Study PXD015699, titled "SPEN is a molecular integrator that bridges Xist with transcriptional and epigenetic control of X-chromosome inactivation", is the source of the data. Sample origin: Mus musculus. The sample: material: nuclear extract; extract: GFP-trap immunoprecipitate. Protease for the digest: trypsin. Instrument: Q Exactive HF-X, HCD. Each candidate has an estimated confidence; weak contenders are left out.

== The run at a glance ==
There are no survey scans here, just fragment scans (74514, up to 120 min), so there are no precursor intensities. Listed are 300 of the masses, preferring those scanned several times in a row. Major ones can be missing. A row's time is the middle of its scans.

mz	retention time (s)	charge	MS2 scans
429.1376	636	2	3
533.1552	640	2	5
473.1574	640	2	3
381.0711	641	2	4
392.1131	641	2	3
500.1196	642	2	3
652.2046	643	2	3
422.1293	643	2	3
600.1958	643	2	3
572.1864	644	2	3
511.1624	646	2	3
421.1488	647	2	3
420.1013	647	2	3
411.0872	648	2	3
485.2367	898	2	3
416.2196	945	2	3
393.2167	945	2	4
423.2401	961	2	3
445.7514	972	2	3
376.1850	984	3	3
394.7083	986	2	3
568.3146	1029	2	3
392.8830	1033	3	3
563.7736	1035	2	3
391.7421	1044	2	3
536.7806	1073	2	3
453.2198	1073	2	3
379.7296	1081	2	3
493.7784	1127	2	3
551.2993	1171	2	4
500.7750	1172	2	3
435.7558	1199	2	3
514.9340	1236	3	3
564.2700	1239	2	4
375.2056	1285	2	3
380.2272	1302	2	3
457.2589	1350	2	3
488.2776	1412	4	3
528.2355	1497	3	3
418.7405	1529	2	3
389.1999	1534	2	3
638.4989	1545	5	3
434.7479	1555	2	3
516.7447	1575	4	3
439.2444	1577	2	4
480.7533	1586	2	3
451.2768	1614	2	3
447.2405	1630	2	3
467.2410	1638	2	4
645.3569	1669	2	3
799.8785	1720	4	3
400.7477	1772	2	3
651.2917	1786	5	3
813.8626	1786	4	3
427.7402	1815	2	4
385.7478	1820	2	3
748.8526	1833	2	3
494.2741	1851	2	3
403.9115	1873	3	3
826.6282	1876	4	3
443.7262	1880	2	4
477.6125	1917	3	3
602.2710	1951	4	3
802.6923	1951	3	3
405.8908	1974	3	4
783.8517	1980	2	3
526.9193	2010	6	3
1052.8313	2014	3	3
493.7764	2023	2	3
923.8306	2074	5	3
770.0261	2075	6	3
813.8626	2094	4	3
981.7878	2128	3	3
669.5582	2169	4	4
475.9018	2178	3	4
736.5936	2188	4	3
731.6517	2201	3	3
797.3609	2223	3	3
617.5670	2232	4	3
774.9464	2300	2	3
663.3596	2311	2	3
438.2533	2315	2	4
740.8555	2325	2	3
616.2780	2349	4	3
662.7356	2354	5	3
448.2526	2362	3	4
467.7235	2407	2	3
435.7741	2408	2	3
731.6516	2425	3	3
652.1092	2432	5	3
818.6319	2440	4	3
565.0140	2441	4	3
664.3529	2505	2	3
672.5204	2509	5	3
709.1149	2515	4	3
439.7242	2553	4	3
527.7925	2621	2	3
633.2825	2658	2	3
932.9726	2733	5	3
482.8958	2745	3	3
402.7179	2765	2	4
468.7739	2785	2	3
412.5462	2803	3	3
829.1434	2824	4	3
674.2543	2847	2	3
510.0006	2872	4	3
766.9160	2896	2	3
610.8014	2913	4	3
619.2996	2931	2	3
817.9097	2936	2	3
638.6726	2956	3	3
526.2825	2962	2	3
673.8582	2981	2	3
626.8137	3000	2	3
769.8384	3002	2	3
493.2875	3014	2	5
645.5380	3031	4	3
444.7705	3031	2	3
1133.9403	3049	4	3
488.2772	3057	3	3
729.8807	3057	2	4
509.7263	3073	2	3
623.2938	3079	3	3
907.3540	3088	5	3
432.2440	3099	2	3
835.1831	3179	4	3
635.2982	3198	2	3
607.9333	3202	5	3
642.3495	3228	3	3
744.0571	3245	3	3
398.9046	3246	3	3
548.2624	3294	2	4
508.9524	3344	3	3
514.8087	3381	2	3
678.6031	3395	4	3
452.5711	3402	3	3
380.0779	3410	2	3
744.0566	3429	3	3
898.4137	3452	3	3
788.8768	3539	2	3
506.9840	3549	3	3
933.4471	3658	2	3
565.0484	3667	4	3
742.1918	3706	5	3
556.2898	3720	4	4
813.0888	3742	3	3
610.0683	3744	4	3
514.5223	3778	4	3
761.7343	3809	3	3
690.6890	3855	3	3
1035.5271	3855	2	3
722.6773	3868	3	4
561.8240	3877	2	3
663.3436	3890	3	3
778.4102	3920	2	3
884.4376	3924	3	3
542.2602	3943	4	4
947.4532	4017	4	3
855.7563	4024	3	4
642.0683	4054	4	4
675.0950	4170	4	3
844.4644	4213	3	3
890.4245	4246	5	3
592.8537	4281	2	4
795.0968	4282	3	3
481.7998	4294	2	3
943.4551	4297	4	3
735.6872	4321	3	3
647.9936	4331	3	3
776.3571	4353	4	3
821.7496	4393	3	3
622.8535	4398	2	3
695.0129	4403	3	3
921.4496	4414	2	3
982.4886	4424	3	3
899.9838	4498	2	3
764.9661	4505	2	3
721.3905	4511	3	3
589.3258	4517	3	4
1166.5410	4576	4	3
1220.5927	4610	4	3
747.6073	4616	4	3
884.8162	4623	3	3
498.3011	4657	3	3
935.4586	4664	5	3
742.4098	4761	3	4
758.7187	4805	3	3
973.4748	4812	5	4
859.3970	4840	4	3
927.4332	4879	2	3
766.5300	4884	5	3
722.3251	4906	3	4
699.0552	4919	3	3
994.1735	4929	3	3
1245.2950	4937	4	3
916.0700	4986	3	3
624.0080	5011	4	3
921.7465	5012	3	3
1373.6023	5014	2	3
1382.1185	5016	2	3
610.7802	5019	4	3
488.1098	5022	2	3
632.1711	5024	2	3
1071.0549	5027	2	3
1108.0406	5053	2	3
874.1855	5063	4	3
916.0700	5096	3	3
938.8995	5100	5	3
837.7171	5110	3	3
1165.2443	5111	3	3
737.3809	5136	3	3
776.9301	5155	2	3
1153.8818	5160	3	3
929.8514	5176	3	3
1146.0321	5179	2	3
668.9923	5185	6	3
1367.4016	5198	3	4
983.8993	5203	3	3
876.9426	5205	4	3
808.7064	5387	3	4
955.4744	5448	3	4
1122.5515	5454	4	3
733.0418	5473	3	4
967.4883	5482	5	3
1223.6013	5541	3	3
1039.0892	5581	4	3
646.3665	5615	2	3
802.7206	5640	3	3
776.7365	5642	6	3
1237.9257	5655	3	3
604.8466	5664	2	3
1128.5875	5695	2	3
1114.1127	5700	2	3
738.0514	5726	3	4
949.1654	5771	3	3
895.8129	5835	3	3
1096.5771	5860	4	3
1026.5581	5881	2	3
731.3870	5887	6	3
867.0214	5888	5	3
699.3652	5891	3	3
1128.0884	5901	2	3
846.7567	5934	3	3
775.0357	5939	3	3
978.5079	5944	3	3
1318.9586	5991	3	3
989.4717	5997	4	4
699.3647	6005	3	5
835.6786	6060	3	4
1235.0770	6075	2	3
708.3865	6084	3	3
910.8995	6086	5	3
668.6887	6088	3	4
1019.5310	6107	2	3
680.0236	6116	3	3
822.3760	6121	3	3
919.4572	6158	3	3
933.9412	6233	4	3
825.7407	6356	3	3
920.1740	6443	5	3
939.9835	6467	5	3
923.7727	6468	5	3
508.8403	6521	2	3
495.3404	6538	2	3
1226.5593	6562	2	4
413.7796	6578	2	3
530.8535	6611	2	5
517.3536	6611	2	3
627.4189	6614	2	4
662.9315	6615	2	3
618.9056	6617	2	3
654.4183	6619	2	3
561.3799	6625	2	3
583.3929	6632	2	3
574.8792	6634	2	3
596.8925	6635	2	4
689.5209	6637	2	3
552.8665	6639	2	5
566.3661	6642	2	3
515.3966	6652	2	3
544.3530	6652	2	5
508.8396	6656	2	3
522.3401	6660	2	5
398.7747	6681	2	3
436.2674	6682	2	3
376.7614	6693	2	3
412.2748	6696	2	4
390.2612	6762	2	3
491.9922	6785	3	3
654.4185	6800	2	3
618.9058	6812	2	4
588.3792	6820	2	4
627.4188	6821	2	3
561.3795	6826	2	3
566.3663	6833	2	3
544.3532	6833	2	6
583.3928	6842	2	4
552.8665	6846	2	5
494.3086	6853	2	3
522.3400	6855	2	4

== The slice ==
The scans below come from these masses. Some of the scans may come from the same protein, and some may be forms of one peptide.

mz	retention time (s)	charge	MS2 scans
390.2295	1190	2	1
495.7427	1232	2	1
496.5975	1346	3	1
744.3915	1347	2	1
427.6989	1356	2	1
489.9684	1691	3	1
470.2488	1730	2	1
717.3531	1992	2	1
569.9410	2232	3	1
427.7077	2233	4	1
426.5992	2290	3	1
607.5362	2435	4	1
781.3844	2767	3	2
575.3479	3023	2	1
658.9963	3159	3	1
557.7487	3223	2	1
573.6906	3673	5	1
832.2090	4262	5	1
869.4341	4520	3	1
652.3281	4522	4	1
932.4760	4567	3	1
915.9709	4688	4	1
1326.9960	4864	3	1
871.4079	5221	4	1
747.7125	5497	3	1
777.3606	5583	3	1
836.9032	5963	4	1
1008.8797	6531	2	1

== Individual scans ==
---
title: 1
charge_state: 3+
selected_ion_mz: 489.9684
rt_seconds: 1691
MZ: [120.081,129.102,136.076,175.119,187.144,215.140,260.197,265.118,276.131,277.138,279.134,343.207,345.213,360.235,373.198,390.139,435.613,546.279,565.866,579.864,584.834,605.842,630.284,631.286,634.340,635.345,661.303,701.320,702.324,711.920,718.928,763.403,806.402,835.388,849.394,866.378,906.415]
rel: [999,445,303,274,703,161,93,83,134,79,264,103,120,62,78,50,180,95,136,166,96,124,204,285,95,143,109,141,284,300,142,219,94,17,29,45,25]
Interpreted peaks: none made
First choice: no reliable match

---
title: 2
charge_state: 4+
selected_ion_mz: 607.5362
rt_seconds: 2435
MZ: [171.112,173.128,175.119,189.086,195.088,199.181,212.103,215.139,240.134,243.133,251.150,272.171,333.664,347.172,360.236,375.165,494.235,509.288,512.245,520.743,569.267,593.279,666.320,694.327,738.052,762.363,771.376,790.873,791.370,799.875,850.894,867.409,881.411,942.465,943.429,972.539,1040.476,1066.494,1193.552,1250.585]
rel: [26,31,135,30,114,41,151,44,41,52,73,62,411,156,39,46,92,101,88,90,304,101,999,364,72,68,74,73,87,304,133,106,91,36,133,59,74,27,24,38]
Interpreted peaks: {"y1 +R": 175.119, "y4 +SYS": 512.245, "y5 +G": 569.267, "y6 +P": 666.320, "y6++": 333.664, "y9 +GGY": 943.429, "y10 +P": 1040.476, "y10++": 520.743, "b2 +HG": 195.088, "b14++": 694.327, "b17++ +PGG": 799.875, "b18++ +Y": 881.411, "y4-H2O": 494.235, "b12-H2O++": 593.279, "b16-H2O++": 762.363, "b17-H2O++": 790.873, "b17-NH3++": 791.370, "internal-PGG": 212.103, "internal-PGGY": 375.165}
First choice: HGGNFSGAR[+28.0313]FGSPSPGGYPGSYSR, doubtful

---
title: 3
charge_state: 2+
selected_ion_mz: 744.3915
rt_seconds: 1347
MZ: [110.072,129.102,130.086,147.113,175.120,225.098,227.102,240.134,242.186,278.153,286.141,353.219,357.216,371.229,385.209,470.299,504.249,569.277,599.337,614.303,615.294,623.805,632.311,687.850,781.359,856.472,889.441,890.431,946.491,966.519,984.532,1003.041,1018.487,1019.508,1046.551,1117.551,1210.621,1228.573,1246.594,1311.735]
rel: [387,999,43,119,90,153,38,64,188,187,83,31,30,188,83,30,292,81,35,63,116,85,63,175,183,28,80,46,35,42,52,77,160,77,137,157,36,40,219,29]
Interpreted peaks: {"y1 +K": 147.113, "y2 +M": 278.153, "y4 +PE": 504.249, "y5 +Q": 632.311, "y7 +EK": 889.441, "y8 +E": 1018.487, "y9 +V": 1117.551, "y10 +E": 1246.594, "y10++": 623.805, "y11++ +K": 687.850, "b2 +IK": 242.186, "b3 +E": 371.229, "b4 +V": 470.299, "b5 +E": 599.337, "b7 +EK": 856.472, "b8 +Q": 984.532, "b10 +PE": 1210.621, "y1-H2O": 129.102, "y1-NH3": 130.086, "y5-H2O": 614.303, "y10-H2O": 1228.573, "y10-NH3++": 615.294, "b3-H2O": 353.219, "b8-H2O": 966.519, "internal-PE": 227.102, "internal-KEV": 357.216}
First choice: IKEVEEKQPEMK, confident

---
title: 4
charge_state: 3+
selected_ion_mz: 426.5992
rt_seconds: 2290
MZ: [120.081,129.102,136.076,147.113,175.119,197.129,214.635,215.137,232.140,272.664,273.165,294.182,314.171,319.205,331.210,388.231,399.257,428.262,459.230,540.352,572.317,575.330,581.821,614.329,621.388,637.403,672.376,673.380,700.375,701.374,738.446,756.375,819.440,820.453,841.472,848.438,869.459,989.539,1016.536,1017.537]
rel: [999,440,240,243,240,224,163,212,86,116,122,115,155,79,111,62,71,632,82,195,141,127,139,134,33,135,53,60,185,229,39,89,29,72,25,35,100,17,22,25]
Interpreted peaks: {"y1 +K": 147.113, "y5": 540.352, "y6 +P": 637.403, "y6++": 319.205, "b3 +LEA": 314.171, "b7": 738.446, "y1-H2O": 129.102, "a2": 215.137}
First choice: LEAIITPPPAKK, fairly confident
Probable co-eluting peptide: SSRAGLQFPVGR (3+, m/z 425.57): y1 175.119, y2 232.140, y3 331.210, y4 428.262, b5 459.230, b6 572.317, y5 575.330, b7 700.375

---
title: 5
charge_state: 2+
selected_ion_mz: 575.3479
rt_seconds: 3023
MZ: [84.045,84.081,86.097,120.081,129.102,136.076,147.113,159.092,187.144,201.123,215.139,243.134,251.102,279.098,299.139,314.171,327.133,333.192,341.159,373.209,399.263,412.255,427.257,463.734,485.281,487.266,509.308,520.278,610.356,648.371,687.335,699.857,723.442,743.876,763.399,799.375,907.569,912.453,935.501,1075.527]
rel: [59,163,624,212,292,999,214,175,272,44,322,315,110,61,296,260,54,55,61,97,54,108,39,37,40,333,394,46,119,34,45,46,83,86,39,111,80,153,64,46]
Against scan 4, this peptide measures about 128.09 Da lighter. Recurring here: that scan's b3 and y1. Shifted by that mass: that scan's y5 to 412.255 (y4 here), y6 to 509.308 (y5 here).
Interpreted peaks: {"y1 +K": 147.113, "y4 +PPA": 412.255, "y5 +P": 509.308, "y6 +T": 610.356, "y7 +I": 723.442, "y9 +AI": 907.569, "b2 +LE": 243.134, "b3 +A": 314.171, "b4 +I": 427.257, "y1-H2O": 129.102, "y2-NH3": 201.123, "a2": 215.139, "a4": 399.263, "imm(E-H2O)": 84.045, "imm(K-NH3)": 84.081, "imm(L/I)": 86.097}
First choice: LEAIITPPPAK, confident

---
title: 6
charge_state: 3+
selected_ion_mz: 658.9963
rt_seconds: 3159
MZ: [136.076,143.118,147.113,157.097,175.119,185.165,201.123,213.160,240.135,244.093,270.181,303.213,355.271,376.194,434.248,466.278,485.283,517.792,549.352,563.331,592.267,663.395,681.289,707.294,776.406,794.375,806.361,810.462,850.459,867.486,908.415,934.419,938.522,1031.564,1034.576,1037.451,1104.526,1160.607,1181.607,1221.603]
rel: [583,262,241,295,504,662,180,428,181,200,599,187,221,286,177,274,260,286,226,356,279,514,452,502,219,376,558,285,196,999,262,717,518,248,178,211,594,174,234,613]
Interpreted peaks: {"y1 +K": 147.113, "y2 +R": 303.213, "y4 +FV": 549.352, "y5 +N": 663.395, "y6 +F": 810.462, "y7 +G": 867.486, "y7++": 434.248, "y8 +A": 938.522, "y10 +NE": 1181.607, "b5": 681.289, "b6 +L": 794.375, "b7 +N": 908.415, "b8 +E": 1037.451, "y7-NH3": 850.459, "b2-H2O": 240.135, "imm(Y)": 136.076}
First choice: KEEMYLNEAGFNFVRK, confident

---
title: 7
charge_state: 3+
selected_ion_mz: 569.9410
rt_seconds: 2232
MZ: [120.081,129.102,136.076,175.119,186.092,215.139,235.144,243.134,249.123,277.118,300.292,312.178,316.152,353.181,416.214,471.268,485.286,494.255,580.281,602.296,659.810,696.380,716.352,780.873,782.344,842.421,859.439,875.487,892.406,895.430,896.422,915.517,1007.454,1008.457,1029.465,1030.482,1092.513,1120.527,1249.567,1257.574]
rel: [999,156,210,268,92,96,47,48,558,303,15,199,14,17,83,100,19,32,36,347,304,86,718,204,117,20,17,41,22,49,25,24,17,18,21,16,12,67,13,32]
Interpreted peaks: {"y1 +R": 175.119, "y2 +H": 312.178, "y7++": 494.255, "y9++ +SE": 602.296, "y10++ +D": 659.810, "y11++ +L": 716.352, "y12++ +E": 780.873, "b2 +FE": 277.118, "y6-NH3": 842.421, "a2": 249.123, "internal-EL-CO": 215.139, "internal-EL": 243.134, "internal-LDS": 316.152, "imm(F)": 120.081, "imm(Y)": 136.076}
First choice: FELDSEQVRYEHR, confident

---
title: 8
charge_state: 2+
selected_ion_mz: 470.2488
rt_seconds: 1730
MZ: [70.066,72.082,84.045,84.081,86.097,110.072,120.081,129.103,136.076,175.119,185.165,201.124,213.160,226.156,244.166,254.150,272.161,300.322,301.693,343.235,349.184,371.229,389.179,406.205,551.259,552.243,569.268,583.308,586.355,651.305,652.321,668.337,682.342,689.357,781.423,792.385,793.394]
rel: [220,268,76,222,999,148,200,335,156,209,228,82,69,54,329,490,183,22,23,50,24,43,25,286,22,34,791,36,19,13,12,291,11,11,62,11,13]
Interpreted peaks: {"y1 +R": 175.119, "y3 +SS": 349.184, "y4 +G": 406.205, "y5 +Y": 569.268, "y6 +V": 668.337, "y7 +L": 781.423, "b3 +ASL": 272.161, "b4 +V": 371.229, "y4-NH3": 389.179, "y5-H2O": 551.259, "y5-NH3": 552.243, "y6-NH3": 651.305, "b3-H2O": 254.150, "a3": 244.166, "a4": 343.235, "internal-LV-CO": 185.165, "internal-SL": 201.124, "internal-LV": 213.160, "imm(V)": 72.082, "imm(L/I)": 86.097, "imm(Y)": 136.076}
First choice: ASLVYGSSR, confident

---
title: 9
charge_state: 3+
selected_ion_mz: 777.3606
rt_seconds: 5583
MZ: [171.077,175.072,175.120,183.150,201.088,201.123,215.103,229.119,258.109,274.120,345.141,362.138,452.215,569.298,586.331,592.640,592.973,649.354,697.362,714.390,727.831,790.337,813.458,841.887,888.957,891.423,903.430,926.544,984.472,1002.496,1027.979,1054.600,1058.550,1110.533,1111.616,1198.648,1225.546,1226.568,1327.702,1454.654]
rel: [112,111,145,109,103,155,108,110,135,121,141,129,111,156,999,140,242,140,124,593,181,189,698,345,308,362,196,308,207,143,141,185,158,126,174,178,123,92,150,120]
Interpreted peaks: {"y9": 1110.533, "y10 +D": 1225.546, "y12 +TQ": 1454.654, "y12++": 727.831, "y14++ +DI": 841.887, "y15++ +V": 891.423, "y16++ +W": 984.472, "y17++ +S": 1027.979, "b2 +SS": 175.072, "b3-H2O": 258.109, "b4-H2O": 345.141}
First choice: SSTSWVDITQDFEDACRELK, fairly confident

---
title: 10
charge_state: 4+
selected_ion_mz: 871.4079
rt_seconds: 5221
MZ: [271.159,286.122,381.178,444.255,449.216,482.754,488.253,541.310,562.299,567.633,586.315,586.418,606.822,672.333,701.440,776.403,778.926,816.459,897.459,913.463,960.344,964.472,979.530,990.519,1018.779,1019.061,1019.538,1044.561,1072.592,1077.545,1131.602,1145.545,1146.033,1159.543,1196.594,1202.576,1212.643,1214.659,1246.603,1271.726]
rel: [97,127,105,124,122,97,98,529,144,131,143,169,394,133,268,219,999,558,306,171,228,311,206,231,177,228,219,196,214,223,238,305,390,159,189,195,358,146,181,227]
Interpreted peaks: {"y4": 449.216, "y5 +L": 562.299, "y7 +DV": 776.403, "y9 +GM": 964.472, "y10 +L": 1077.545, "b21++": 1146.033, "b22++ +I": 1202.576, "y23-NH3++": 1246.603}
First choice: AIVDCGFEHPSEVQHECIPQAILGMDVLCQAK via the M+2 peak, tentative; AIVDCGFEHPSEVQ[+0.9840]HECIPQAILGMDVLCQAK via the M+1 peak, doubtful; AIVDCGFEHPSEVQHECIPQ[+0.9840]AILGMDVLCQAK via the M+1 peak, doubtful

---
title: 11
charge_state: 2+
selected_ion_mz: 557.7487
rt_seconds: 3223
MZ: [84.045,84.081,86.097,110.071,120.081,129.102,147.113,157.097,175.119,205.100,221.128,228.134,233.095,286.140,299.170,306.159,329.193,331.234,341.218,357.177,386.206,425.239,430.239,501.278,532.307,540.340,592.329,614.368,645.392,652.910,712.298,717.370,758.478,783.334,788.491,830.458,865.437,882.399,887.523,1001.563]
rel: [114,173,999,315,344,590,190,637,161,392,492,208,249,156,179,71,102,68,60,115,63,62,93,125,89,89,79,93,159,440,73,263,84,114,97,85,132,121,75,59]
Interpreted peaks: {"y1 +K": 147.113, "y6": 712.298, "y7 +A": 783.334, "y8 +V": 882.399, "b2 +TM": 233.095, "y1-H2O": 129.102, "a2": 205.100, "imm(K-NH3)": 84.081, "imm(F)": 120.081}
First choice: TMVAFDMDGK, fairly confident
Probable co-eluting peptide: INEILSNALK (2+, m/z 557.83): b2 228.134, y3 331.234, b3 357.177, y5 532.307, y6 645.392, y7 758.478, y8 887.523, y9 1001.563

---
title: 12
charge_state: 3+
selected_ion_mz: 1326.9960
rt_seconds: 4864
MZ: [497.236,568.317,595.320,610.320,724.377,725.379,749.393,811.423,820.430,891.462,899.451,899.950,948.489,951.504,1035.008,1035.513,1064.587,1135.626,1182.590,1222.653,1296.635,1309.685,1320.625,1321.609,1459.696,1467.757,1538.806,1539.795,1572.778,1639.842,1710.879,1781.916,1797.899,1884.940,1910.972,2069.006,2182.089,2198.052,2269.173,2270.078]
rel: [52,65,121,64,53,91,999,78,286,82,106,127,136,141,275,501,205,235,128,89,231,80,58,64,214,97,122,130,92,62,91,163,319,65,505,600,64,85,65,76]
Interpreted peaks: {"y5": 595.320, "y7 +PG": 749.393, "y8 +A": 820.430, "y9 +A": 891.462, "y10 +G": 948.489, "y11 +S": 1035.513, "y12 +F": 1182.590, "y13 +N": 1296.635, "y14 +Y": 1459.696, "y15 +L": 1572.778, "y17 +PQ": 1797.899, "y17++": 899.451, "y20 +PSS": 2069.006, "y20++": 1035.008, "y21 +E": 2198.052, "b6": 724.377, "b8 +NL": 951.504, "b9 +L": 1064.587, "b10 +A": 1135.626, "b10++": 568.317, "b11 +S": 1222.653, "b12 +S": 1309.685, "b14 +SA": 1467.757, "b15 +A": 1538.806, "b16 +T": 1639.842, "b17 +A": 1710.879, "b18 +A": 1781.916, "b19 +E": 1910.972, "b22 +PSS": 2182.089, "b14-H2O++": 725.379, "b16-H2O++": 811.423, "internal-PSSPQ": 497.236, "internal-PSSPQL": 610.320, "y17++ 13C": 899.950}
First choice: HLPTQFNLLASSSAATAAEPSSPQLYNFSGAAPGPPPER, confident

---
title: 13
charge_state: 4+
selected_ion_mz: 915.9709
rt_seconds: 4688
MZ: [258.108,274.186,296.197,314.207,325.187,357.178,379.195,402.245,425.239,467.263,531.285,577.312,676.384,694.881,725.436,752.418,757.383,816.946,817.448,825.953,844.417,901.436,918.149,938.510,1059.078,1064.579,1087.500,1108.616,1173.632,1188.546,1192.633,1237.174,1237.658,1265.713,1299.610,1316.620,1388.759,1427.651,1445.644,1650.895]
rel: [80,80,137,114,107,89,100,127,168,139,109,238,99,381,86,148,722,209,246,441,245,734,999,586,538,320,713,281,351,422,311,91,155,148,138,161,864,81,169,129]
Interpreted peaks: {"y2 +VR": 274.186, "y4 +GA": 402.245, "y5 +E": 531.285, "y7 +PE": 757.383, "y7++": 379.195, "y8 +S": 844.417, "y9 +G": 901.436, "y11 +GE": 1087.500, "y12 +T": 1188.546, "y13 +Q": 1316.620, "y14 +E": 1445.644, "b7": 725.436, "b12": 1265.713, "b14++ +HT": 752.418, "b15 +F": 1650.895, "b15++": 825.953, "b17++ +PQ": 938.510, "b19++ +LQ": 1059.078, "b20++ +V": 1108.616, "b22++ +EQ": 1237.174, "y14-H2O": 1427.651, "b10-NH3": 1064.579, "b15-H2O++": 816.946, "b15-NH3++": 817.448, "internal-EQ": 258.108, "internal-LSL-H2O": 296.197, "internal-LSL": 314.207, "internal-LQD": 357.178, "internal-PQLQ": 467.263}
First choice: RLSLSPALQDALHTFPQLQVEQTGEGSPEEGAVR, fairly confident

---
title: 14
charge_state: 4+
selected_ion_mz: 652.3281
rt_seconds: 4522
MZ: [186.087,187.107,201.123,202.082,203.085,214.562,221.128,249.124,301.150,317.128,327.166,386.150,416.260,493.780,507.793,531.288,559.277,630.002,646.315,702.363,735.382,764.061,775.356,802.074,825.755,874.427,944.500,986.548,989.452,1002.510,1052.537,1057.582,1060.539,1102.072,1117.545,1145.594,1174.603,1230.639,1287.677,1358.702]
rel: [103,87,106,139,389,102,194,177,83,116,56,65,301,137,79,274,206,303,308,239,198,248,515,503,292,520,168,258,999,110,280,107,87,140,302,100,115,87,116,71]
Interpreted peaks: {"y3 +LQR": 416.260, "y4 +D": 531.288, "y5 +D": 646.315, "y6 +E": 775.356, "y7 +V": 874.427, "y8 +D": 989.452, "y9 +K": 1117.545, "y9++": 559.277, "y10 +L": 1230.639, "y16++": 944.500, "y16+++": 630.002, "y18++ +TD": 1052.537, "y19++ +V": 1102.072, "y20++ +S": 1145.594, "y20+++": 764.061, "y21+++ +N": 802.074, "y22+++ +A": 825.755, "b2 +MA": 203.085, "b3 +N": 317.128, "b4-H2O": 386.150, "internal-AN": 186.087, "internal-SV": 187.107, "internal-VT": 201.123, "internal-NS": 202.082, "internal-NSV": 301.150}
First choice: MANSVTDLRVTGMLKDVEDDLQR, confident

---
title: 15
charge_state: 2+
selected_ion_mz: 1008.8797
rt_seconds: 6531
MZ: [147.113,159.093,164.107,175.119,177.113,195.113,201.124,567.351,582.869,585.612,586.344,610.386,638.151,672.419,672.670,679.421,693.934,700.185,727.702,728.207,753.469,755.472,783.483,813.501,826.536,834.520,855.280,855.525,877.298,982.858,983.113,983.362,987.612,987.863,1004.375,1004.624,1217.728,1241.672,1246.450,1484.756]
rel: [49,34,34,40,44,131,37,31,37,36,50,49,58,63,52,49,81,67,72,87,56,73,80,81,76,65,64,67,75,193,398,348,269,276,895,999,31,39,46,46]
Interpreted peaks: none made
First choice: no confident match

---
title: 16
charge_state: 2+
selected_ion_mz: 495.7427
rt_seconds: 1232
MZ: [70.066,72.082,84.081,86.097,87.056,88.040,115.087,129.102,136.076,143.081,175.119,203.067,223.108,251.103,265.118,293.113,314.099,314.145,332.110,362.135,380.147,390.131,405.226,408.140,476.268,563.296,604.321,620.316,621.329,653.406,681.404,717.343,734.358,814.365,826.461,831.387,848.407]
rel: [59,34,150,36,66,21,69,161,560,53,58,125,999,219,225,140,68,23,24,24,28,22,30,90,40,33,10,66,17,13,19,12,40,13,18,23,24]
Interpreted peaks: {"y1 +R": 175.119, "y3 +MV": 405.226, "y4 +A": 476.268, "y5 +S": 563.296, "y6 +G": 620.316, "y7 +N": 734.358, "y8 +N": 848.407, "b2 +AA": 143.081, "y7-NH3": 717.343, "y8-NH3": 831.387, "a2": 115.087, "imm(V)": 72.082, "imm(N)": 87.056}
First choice: AANNGSAMVR, fairly confident

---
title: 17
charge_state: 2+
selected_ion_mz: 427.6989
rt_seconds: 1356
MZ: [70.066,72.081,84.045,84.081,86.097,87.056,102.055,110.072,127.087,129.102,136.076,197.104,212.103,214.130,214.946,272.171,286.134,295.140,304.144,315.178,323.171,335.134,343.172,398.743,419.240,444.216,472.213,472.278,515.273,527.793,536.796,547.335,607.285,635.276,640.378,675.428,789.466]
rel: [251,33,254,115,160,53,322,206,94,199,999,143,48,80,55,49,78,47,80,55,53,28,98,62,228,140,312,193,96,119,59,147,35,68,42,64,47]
Interpreted peaks: none made
First choice: no confident match

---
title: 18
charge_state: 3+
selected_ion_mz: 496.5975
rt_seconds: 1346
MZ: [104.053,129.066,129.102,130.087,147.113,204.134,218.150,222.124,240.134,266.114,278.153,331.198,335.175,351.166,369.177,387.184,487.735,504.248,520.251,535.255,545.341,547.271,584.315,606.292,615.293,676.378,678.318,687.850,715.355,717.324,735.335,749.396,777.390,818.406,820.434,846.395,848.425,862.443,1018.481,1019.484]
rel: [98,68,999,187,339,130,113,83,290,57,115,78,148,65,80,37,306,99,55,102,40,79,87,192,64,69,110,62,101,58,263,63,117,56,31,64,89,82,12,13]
Same neutral mass as scan 3, at another charge and at about the same time. The peaks in common include that scan's y1, y2, y4, y8 and y11++.
Interpreted peaks: {"y1 +K": 147.113, "y2 +M": 278.153, "y4 +PE": 504.248, "y8": 1018.481, "y11++ +KEV": 687.850, "y1-H2O": 129.102, "y1-NH3": 130.087, "y10-NH3++": 615.293, "imm(M)": 104.053, "y8 13C": 1019.484}
First choice: IKEVEEKQPEMK, fairly confident

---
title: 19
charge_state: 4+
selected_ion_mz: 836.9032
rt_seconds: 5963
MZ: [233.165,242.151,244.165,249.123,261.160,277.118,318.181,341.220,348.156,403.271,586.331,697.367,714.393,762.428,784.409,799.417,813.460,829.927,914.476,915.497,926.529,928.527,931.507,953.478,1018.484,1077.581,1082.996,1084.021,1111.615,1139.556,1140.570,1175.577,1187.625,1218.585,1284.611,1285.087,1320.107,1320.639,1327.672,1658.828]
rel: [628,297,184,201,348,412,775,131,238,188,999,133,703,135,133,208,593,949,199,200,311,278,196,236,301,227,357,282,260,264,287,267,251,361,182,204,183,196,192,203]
Interpreted peaks: {"y8": 928.527, "y11 +AGM": 1187.625, "y15": 1658.828, "y15++": 829.927, "y18++ +MMD": 1018.484, "y19++ +E": 1082.996, "y20++ +I": 1139.556, "y22++ +SA": 1218.585, "b2 +LF": 261.160, "b3 +G": 318.181, "b24-H2O++": 1285.087, "a2": 233.165, "internal-FEA": 348.156}
First choice: LFGLFEAMSAIEMMDPKMDAGMIGNQVNRK, fairly confident

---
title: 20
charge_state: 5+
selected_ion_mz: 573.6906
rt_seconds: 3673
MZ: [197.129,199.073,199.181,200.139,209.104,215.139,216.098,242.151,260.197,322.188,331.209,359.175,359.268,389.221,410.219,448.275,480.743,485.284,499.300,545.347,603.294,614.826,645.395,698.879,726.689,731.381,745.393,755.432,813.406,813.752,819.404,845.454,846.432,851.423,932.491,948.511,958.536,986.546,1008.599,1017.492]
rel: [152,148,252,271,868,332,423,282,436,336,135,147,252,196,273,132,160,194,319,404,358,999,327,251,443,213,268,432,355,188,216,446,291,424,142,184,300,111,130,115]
Interpreted peaks: {"y2 +LK": 260.197, "y3 +V": 359.268, "y4 +W": 545.347, "y7 +NDA": 845.454, "y8 +L": 958.536, "b2 +SQ": 216.098, "b2-NH3": 199.073, "internal-HAL": 322.188}
First choice: SQSDGDEKKPGPVMEHALLNDAWVLK, tentative

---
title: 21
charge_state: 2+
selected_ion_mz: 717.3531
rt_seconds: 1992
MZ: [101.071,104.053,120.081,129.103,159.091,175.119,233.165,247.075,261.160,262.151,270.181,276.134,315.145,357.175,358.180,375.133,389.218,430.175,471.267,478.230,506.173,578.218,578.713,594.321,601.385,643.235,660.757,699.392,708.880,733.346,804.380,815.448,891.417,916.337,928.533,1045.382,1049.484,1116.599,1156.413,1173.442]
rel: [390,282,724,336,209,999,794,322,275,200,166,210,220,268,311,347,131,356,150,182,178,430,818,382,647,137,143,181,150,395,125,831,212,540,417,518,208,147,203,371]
Interpreted peaks: {"y7": 815.448, "y8 +I": 928.533, "y10 +GM": 1116.599, "y11++ +A": 594.321, "b2 +MD": 247.075, "b4 +AG": 375.133, "b5 +M": 506.173, "y1-H2O": 129.103, "imm(Q)": 101.071, "imm(M)": 104.053}
First choice: MDAGMIGNQVNRK, fairly confident
Probable co-eluting peptide: WGAAGTSAPTASDSR (2+, m/z 717.83): y1 175.119, y2 262.151, b3 315.145, y7 733.346, y8 804.380, y9 891.417, y11 1049.484

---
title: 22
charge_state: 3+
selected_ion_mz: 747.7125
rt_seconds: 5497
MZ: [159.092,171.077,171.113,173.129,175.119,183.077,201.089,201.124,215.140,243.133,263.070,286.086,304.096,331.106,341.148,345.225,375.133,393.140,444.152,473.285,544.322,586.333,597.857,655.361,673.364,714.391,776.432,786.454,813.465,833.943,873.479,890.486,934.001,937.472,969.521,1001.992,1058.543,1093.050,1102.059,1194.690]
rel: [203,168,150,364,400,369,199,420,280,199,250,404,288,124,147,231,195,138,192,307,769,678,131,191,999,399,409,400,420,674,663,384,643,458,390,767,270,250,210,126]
Interpreted peaks: {"y10": 1194.690, "y10++": 597.857, "y11++ +D": 655.361, "y13++ +IE": 776.432, "y14++ +D": 833.943, "y15++ +I": 890.486, "y16++ +S": 934.001, "y17++ +A": 969.521, "b2 +[+42.0106]-AS": 201.089, "b3 +C": 304.096, "b4 +A": 375.133, "b2-H2O": 183.077, "b3-H2O": 286.086, "b5-H2O": 444.152}
First choice: [+42.0106]-ASCASIDIEDATQHLRDILK, fairly confident

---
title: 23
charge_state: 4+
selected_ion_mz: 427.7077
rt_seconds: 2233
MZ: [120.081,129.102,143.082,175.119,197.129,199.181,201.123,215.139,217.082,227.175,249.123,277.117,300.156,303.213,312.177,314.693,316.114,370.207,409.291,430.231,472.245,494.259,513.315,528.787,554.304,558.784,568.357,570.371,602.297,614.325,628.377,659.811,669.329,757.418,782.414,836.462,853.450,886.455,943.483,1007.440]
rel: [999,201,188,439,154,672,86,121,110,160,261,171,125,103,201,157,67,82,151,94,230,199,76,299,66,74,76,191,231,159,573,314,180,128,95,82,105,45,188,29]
Same neutral mass as scan 7, at another charge and at about the same time. Recurring here: scan 7's b2, y1, y2, y7++, y9++ and y10++.
Interpreted peaks: {"y1 +R": 175.119, "y2 +H": 312.177, "y6++": 430.231, "y7++ +Q": 494.259, "y8++ +E": 558.784, "y9++ +S": 602.297, "y10++ +D": 659.811, "b2 +FE": 277.117, "a2": 249.123, "imm(F)": 120.081}
First choice: FELDSEQVRYEHR, confident

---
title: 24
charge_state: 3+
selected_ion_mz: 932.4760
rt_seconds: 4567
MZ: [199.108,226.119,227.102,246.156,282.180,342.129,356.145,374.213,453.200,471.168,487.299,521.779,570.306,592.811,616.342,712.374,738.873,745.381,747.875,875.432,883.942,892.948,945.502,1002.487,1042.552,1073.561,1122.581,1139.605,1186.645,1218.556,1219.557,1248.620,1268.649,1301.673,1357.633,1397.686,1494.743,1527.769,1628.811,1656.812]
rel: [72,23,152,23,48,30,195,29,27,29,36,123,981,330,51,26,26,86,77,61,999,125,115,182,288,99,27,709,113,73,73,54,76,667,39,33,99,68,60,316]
Interpreted peaks: {"y2 +AR": 246.156, "y3 +Q": 374.213, "y4 +L": 487.299, "y5 +E": 616.342, "y6 +E": 745.381, "y8 +SL": 945.502, "y9 +P": 1042.552, "y9++": 521.779, "y10 +P": 1139.605, "y10++": 570.306, "y11 +E": 1268.649, "y12 +E": 1397.686, "y13 +P": 1494.743, "y13++": 747.875, "y21++": 1248.620, "b9": 1073.561, "b10 +L": 1186.645, "b11 +D": 1301.673, "b13 +PE": 1527.769, "b14 +E": 1656.812, "y10-NH3": 1122.581, "y13-H2O++": 738.873, "b3-H2O": 282.180, "a14": 1628.811, "internal-PE-CO": 199.108, "internal-PE": 227.102, "internal-DPE": 342.129, "internal-PEE": 356.145, "internal-PEEP": 453.200, "internal-DPEE": 471.168}
First choice: VSIPERYVELDPEEPPSLEELQAR, confident

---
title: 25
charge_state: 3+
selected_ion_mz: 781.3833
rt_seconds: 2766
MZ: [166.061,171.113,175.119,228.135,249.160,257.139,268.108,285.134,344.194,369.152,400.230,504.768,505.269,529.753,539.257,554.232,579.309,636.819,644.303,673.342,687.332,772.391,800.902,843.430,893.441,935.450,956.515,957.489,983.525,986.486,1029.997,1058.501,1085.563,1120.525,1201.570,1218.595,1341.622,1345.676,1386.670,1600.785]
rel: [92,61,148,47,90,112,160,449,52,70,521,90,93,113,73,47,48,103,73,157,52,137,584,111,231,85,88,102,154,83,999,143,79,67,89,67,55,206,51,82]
Interpreted peaks: {"y1 +R": 175.119, "y3 +PQ": 400.230, "y5 +ED": 644.303, "y6 +K": 772.391, "y7 +A": 843.430, "y8 +L": 956.515, "y9 +E": 1085.563, "y11 +PY": 1345.676, "y11++": 673.342, "y14 +PGT": 1600.785, "y14++": 800.902, "y17++ +GGA": 893.441, "b2 +GL": 171.113, "b3 +G": 228.135, "b8-H2O": 539.257}
First choice: GLGGSGGAGGAPGTPYELAKEDPQR, confident

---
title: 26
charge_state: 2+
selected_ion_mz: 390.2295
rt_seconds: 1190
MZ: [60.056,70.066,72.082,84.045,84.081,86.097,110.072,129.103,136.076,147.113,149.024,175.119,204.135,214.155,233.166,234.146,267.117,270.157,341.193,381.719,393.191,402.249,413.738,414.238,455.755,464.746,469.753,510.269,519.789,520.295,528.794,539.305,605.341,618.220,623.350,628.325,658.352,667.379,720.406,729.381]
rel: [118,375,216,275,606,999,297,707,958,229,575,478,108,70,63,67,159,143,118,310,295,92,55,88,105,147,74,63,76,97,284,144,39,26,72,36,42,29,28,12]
Interpreted peaks: none made
First choice: unidentified

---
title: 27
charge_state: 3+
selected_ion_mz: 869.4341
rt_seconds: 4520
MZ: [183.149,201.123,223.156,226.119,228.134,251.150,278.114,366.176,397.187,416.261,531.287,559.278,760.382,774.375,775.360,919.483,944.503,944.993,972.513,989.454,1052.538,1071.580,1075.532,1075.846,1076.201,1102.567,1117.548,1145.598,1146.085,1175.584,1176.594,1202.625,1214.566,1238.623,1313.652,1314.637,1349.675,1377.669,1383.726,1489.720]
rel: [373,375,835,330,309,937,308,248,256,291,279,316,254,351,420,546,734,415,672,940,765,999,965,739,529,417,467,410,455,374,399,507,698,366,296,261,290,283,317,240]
Same neutral mass as scan 14, at another charge and at about the same time. Shared peaks include that scan's y4, y6, y8, y9, y9++, y16++, y18++ and y20++.
Interpreted peaks: {"y3 +LQR": 416.261, "y4 +D": 531.287, "y6 +ED": 775.360, "y8 +DV": 989.454, "y9 +K": 1117.548, "y9++": 559.278, "y13++": 760.382, "y16++ +LRV": 944.503, "y18++ +TD": 1052.538, "y20++ +SV": 1145.598, "y21++ +N": 1202.625}
First choice: MANSVTDLRVTGMLKDVEDDLQR, fairly confident

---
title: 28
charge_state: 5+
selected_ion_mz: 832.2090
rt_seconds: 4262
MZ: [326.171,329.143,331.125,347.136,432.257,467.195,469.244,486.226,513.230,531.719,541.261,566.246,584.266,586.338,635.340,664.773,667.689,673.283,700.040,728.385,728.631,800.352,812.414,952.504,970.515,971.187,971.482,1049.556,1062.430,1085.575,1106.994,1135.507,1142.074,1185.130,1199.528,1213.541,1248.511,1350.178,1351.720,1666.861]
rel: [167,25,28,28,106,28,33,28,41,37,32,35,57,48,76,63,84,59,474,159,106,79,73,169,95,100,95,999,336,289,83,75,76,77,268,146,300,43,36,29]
Interpreted peaks: {"y4": 432.257, "y9++": 486.226, "y17++": 952.504, "y17+++": 635.340, "y18+++ +P": 667.689, "y19++ +P": 1049.556, "y19+++": 700.040, "y22++ +SLA": 1185.130, "y26++": 1350.178, "y28+++ +PI": 970.515, "b4": 467.195, "b9": 1062.430, "b9++": 531.719, "b10 +W": 1248.511, "b11++ +P": 673.283, "b11-NH3++": 664.773, "internal-PID": 326.171, "internal-DGGT": 331.125, "internal-PIDGGT": 541.261}
First choice: QNSHFSTMEWPIDGGTSLAPPPPQRDLLLTGHEDGTVR, fairly confident

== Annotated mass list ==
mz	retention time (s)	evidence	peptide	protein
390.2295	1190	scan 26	unknown	-
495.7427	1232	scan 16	AANNGSAMVR	Edc4
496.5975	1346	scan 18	IKEVEEKQPEMK	Prr12
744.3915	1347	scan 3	IKEVEEKQPEMK	Prr12
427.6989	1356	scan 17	unknown	-
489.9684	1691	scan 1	unknown	-
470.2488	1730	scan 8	ASLVYGSSR	Prr12
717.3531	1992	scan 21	MDAGMIGNQVNRK	Naa35
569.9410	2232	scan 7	FELDSEQVRYEHR	Naa35
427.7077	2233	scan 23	FELDSEQVRYEHR	Naa35
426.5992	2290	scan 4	LEAIITPPPAKK	Macroh2a1
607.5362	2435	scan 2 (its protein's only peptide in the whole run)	HGGNFSGAR[+28.0313]FGSPSPGGYPGSYSR (only a guess)	Mplkip, if the peptide is right (rests on one peptide)
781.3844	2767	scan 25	GLGGSGGAGGAPGTPYELAKEDPQR	Prr12
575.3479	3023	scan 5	LEAIITPPPAK	Macroh2a1
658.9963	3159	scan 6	KEEMYLNEAGFNFVRK	Arhgap42
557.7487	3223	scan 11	TMVAFDMDGK	Naa35
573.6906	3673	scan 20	SQSDGDEKKPGPVMEHALLNDAWVLK (uncertain)	Llgl2, if the peptide is right
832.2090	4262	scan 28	QNSHFSTMEWPIDGGTSLAPPPPQRDLLLTGHEDGTVR	Llgl2
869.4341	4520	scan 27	MANSVTDLRVTGMLKDVEDDLQR	Naa35
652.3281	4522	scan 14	MANSVTDLRVTGMLKDVEDDLQR	Naa35
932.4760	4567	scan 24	VSIPERYVELDPEEPPSLEELQAR	Plekha7 (or a close relative)
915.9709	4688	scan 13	RLSLSPALQDALHTFPQLQVEQTGEGSPEEGAVR	Prr12
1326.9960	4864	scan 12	HLPTQFNLLASSSAATAAEPSSPQLYNFSGAAPGPPPER	Prr12
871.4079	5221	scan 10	AIVDCGFEHPSEVQHECIPQAILGMDVLCQAK via the M+2 peak (only a guess)	Ddx39a (or a close relative), if the peptide is right
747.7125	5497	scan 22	[+42.0106]-ASCASIDIEDATQHLRDILK	Edc4
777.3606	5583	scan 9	SSTSWVDITQDFEDACRELK	Naa35
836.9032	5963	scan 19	LFGLFEAMSAIEMMDPKMDAGMIGNQVNRK	Naa35
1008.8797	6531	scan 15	unknown	-

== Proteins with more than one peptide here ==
- Scans 3, 8, 12, 13, 18 and 25: 5 peptides of Proline-rich protein 12 (Prr12, E9PYL2). These scans cover residues 28-36, 240-278, 670-694, 1258-1269 and 1898-1931 of its 2035 residues.
- Scans 4 and 5: 2 peptides of Core histone macro-H2A.1 (Macroh2a1, Q9QZQ8). These scans cover residues 124-135 of its 369 residues.
- Scans 7, 9, 11, 14, 19, 21, 23 and 27: 6 peptides of N-alpha-acetyltransferase 35, NatC auxiliary subunit (Naa35, Q6PHQ8). These scans cover residues 25-44, 53-82, 184-206, 592-601 and 607-619 of its 725 residues.
- Scans 16 and 22: 2 peptides of Enhancer of mRNA-decapping protein 4 (Edc4, Q3UJB9). These scans cover residues 2-21 and 151-160 of its 1406 residues.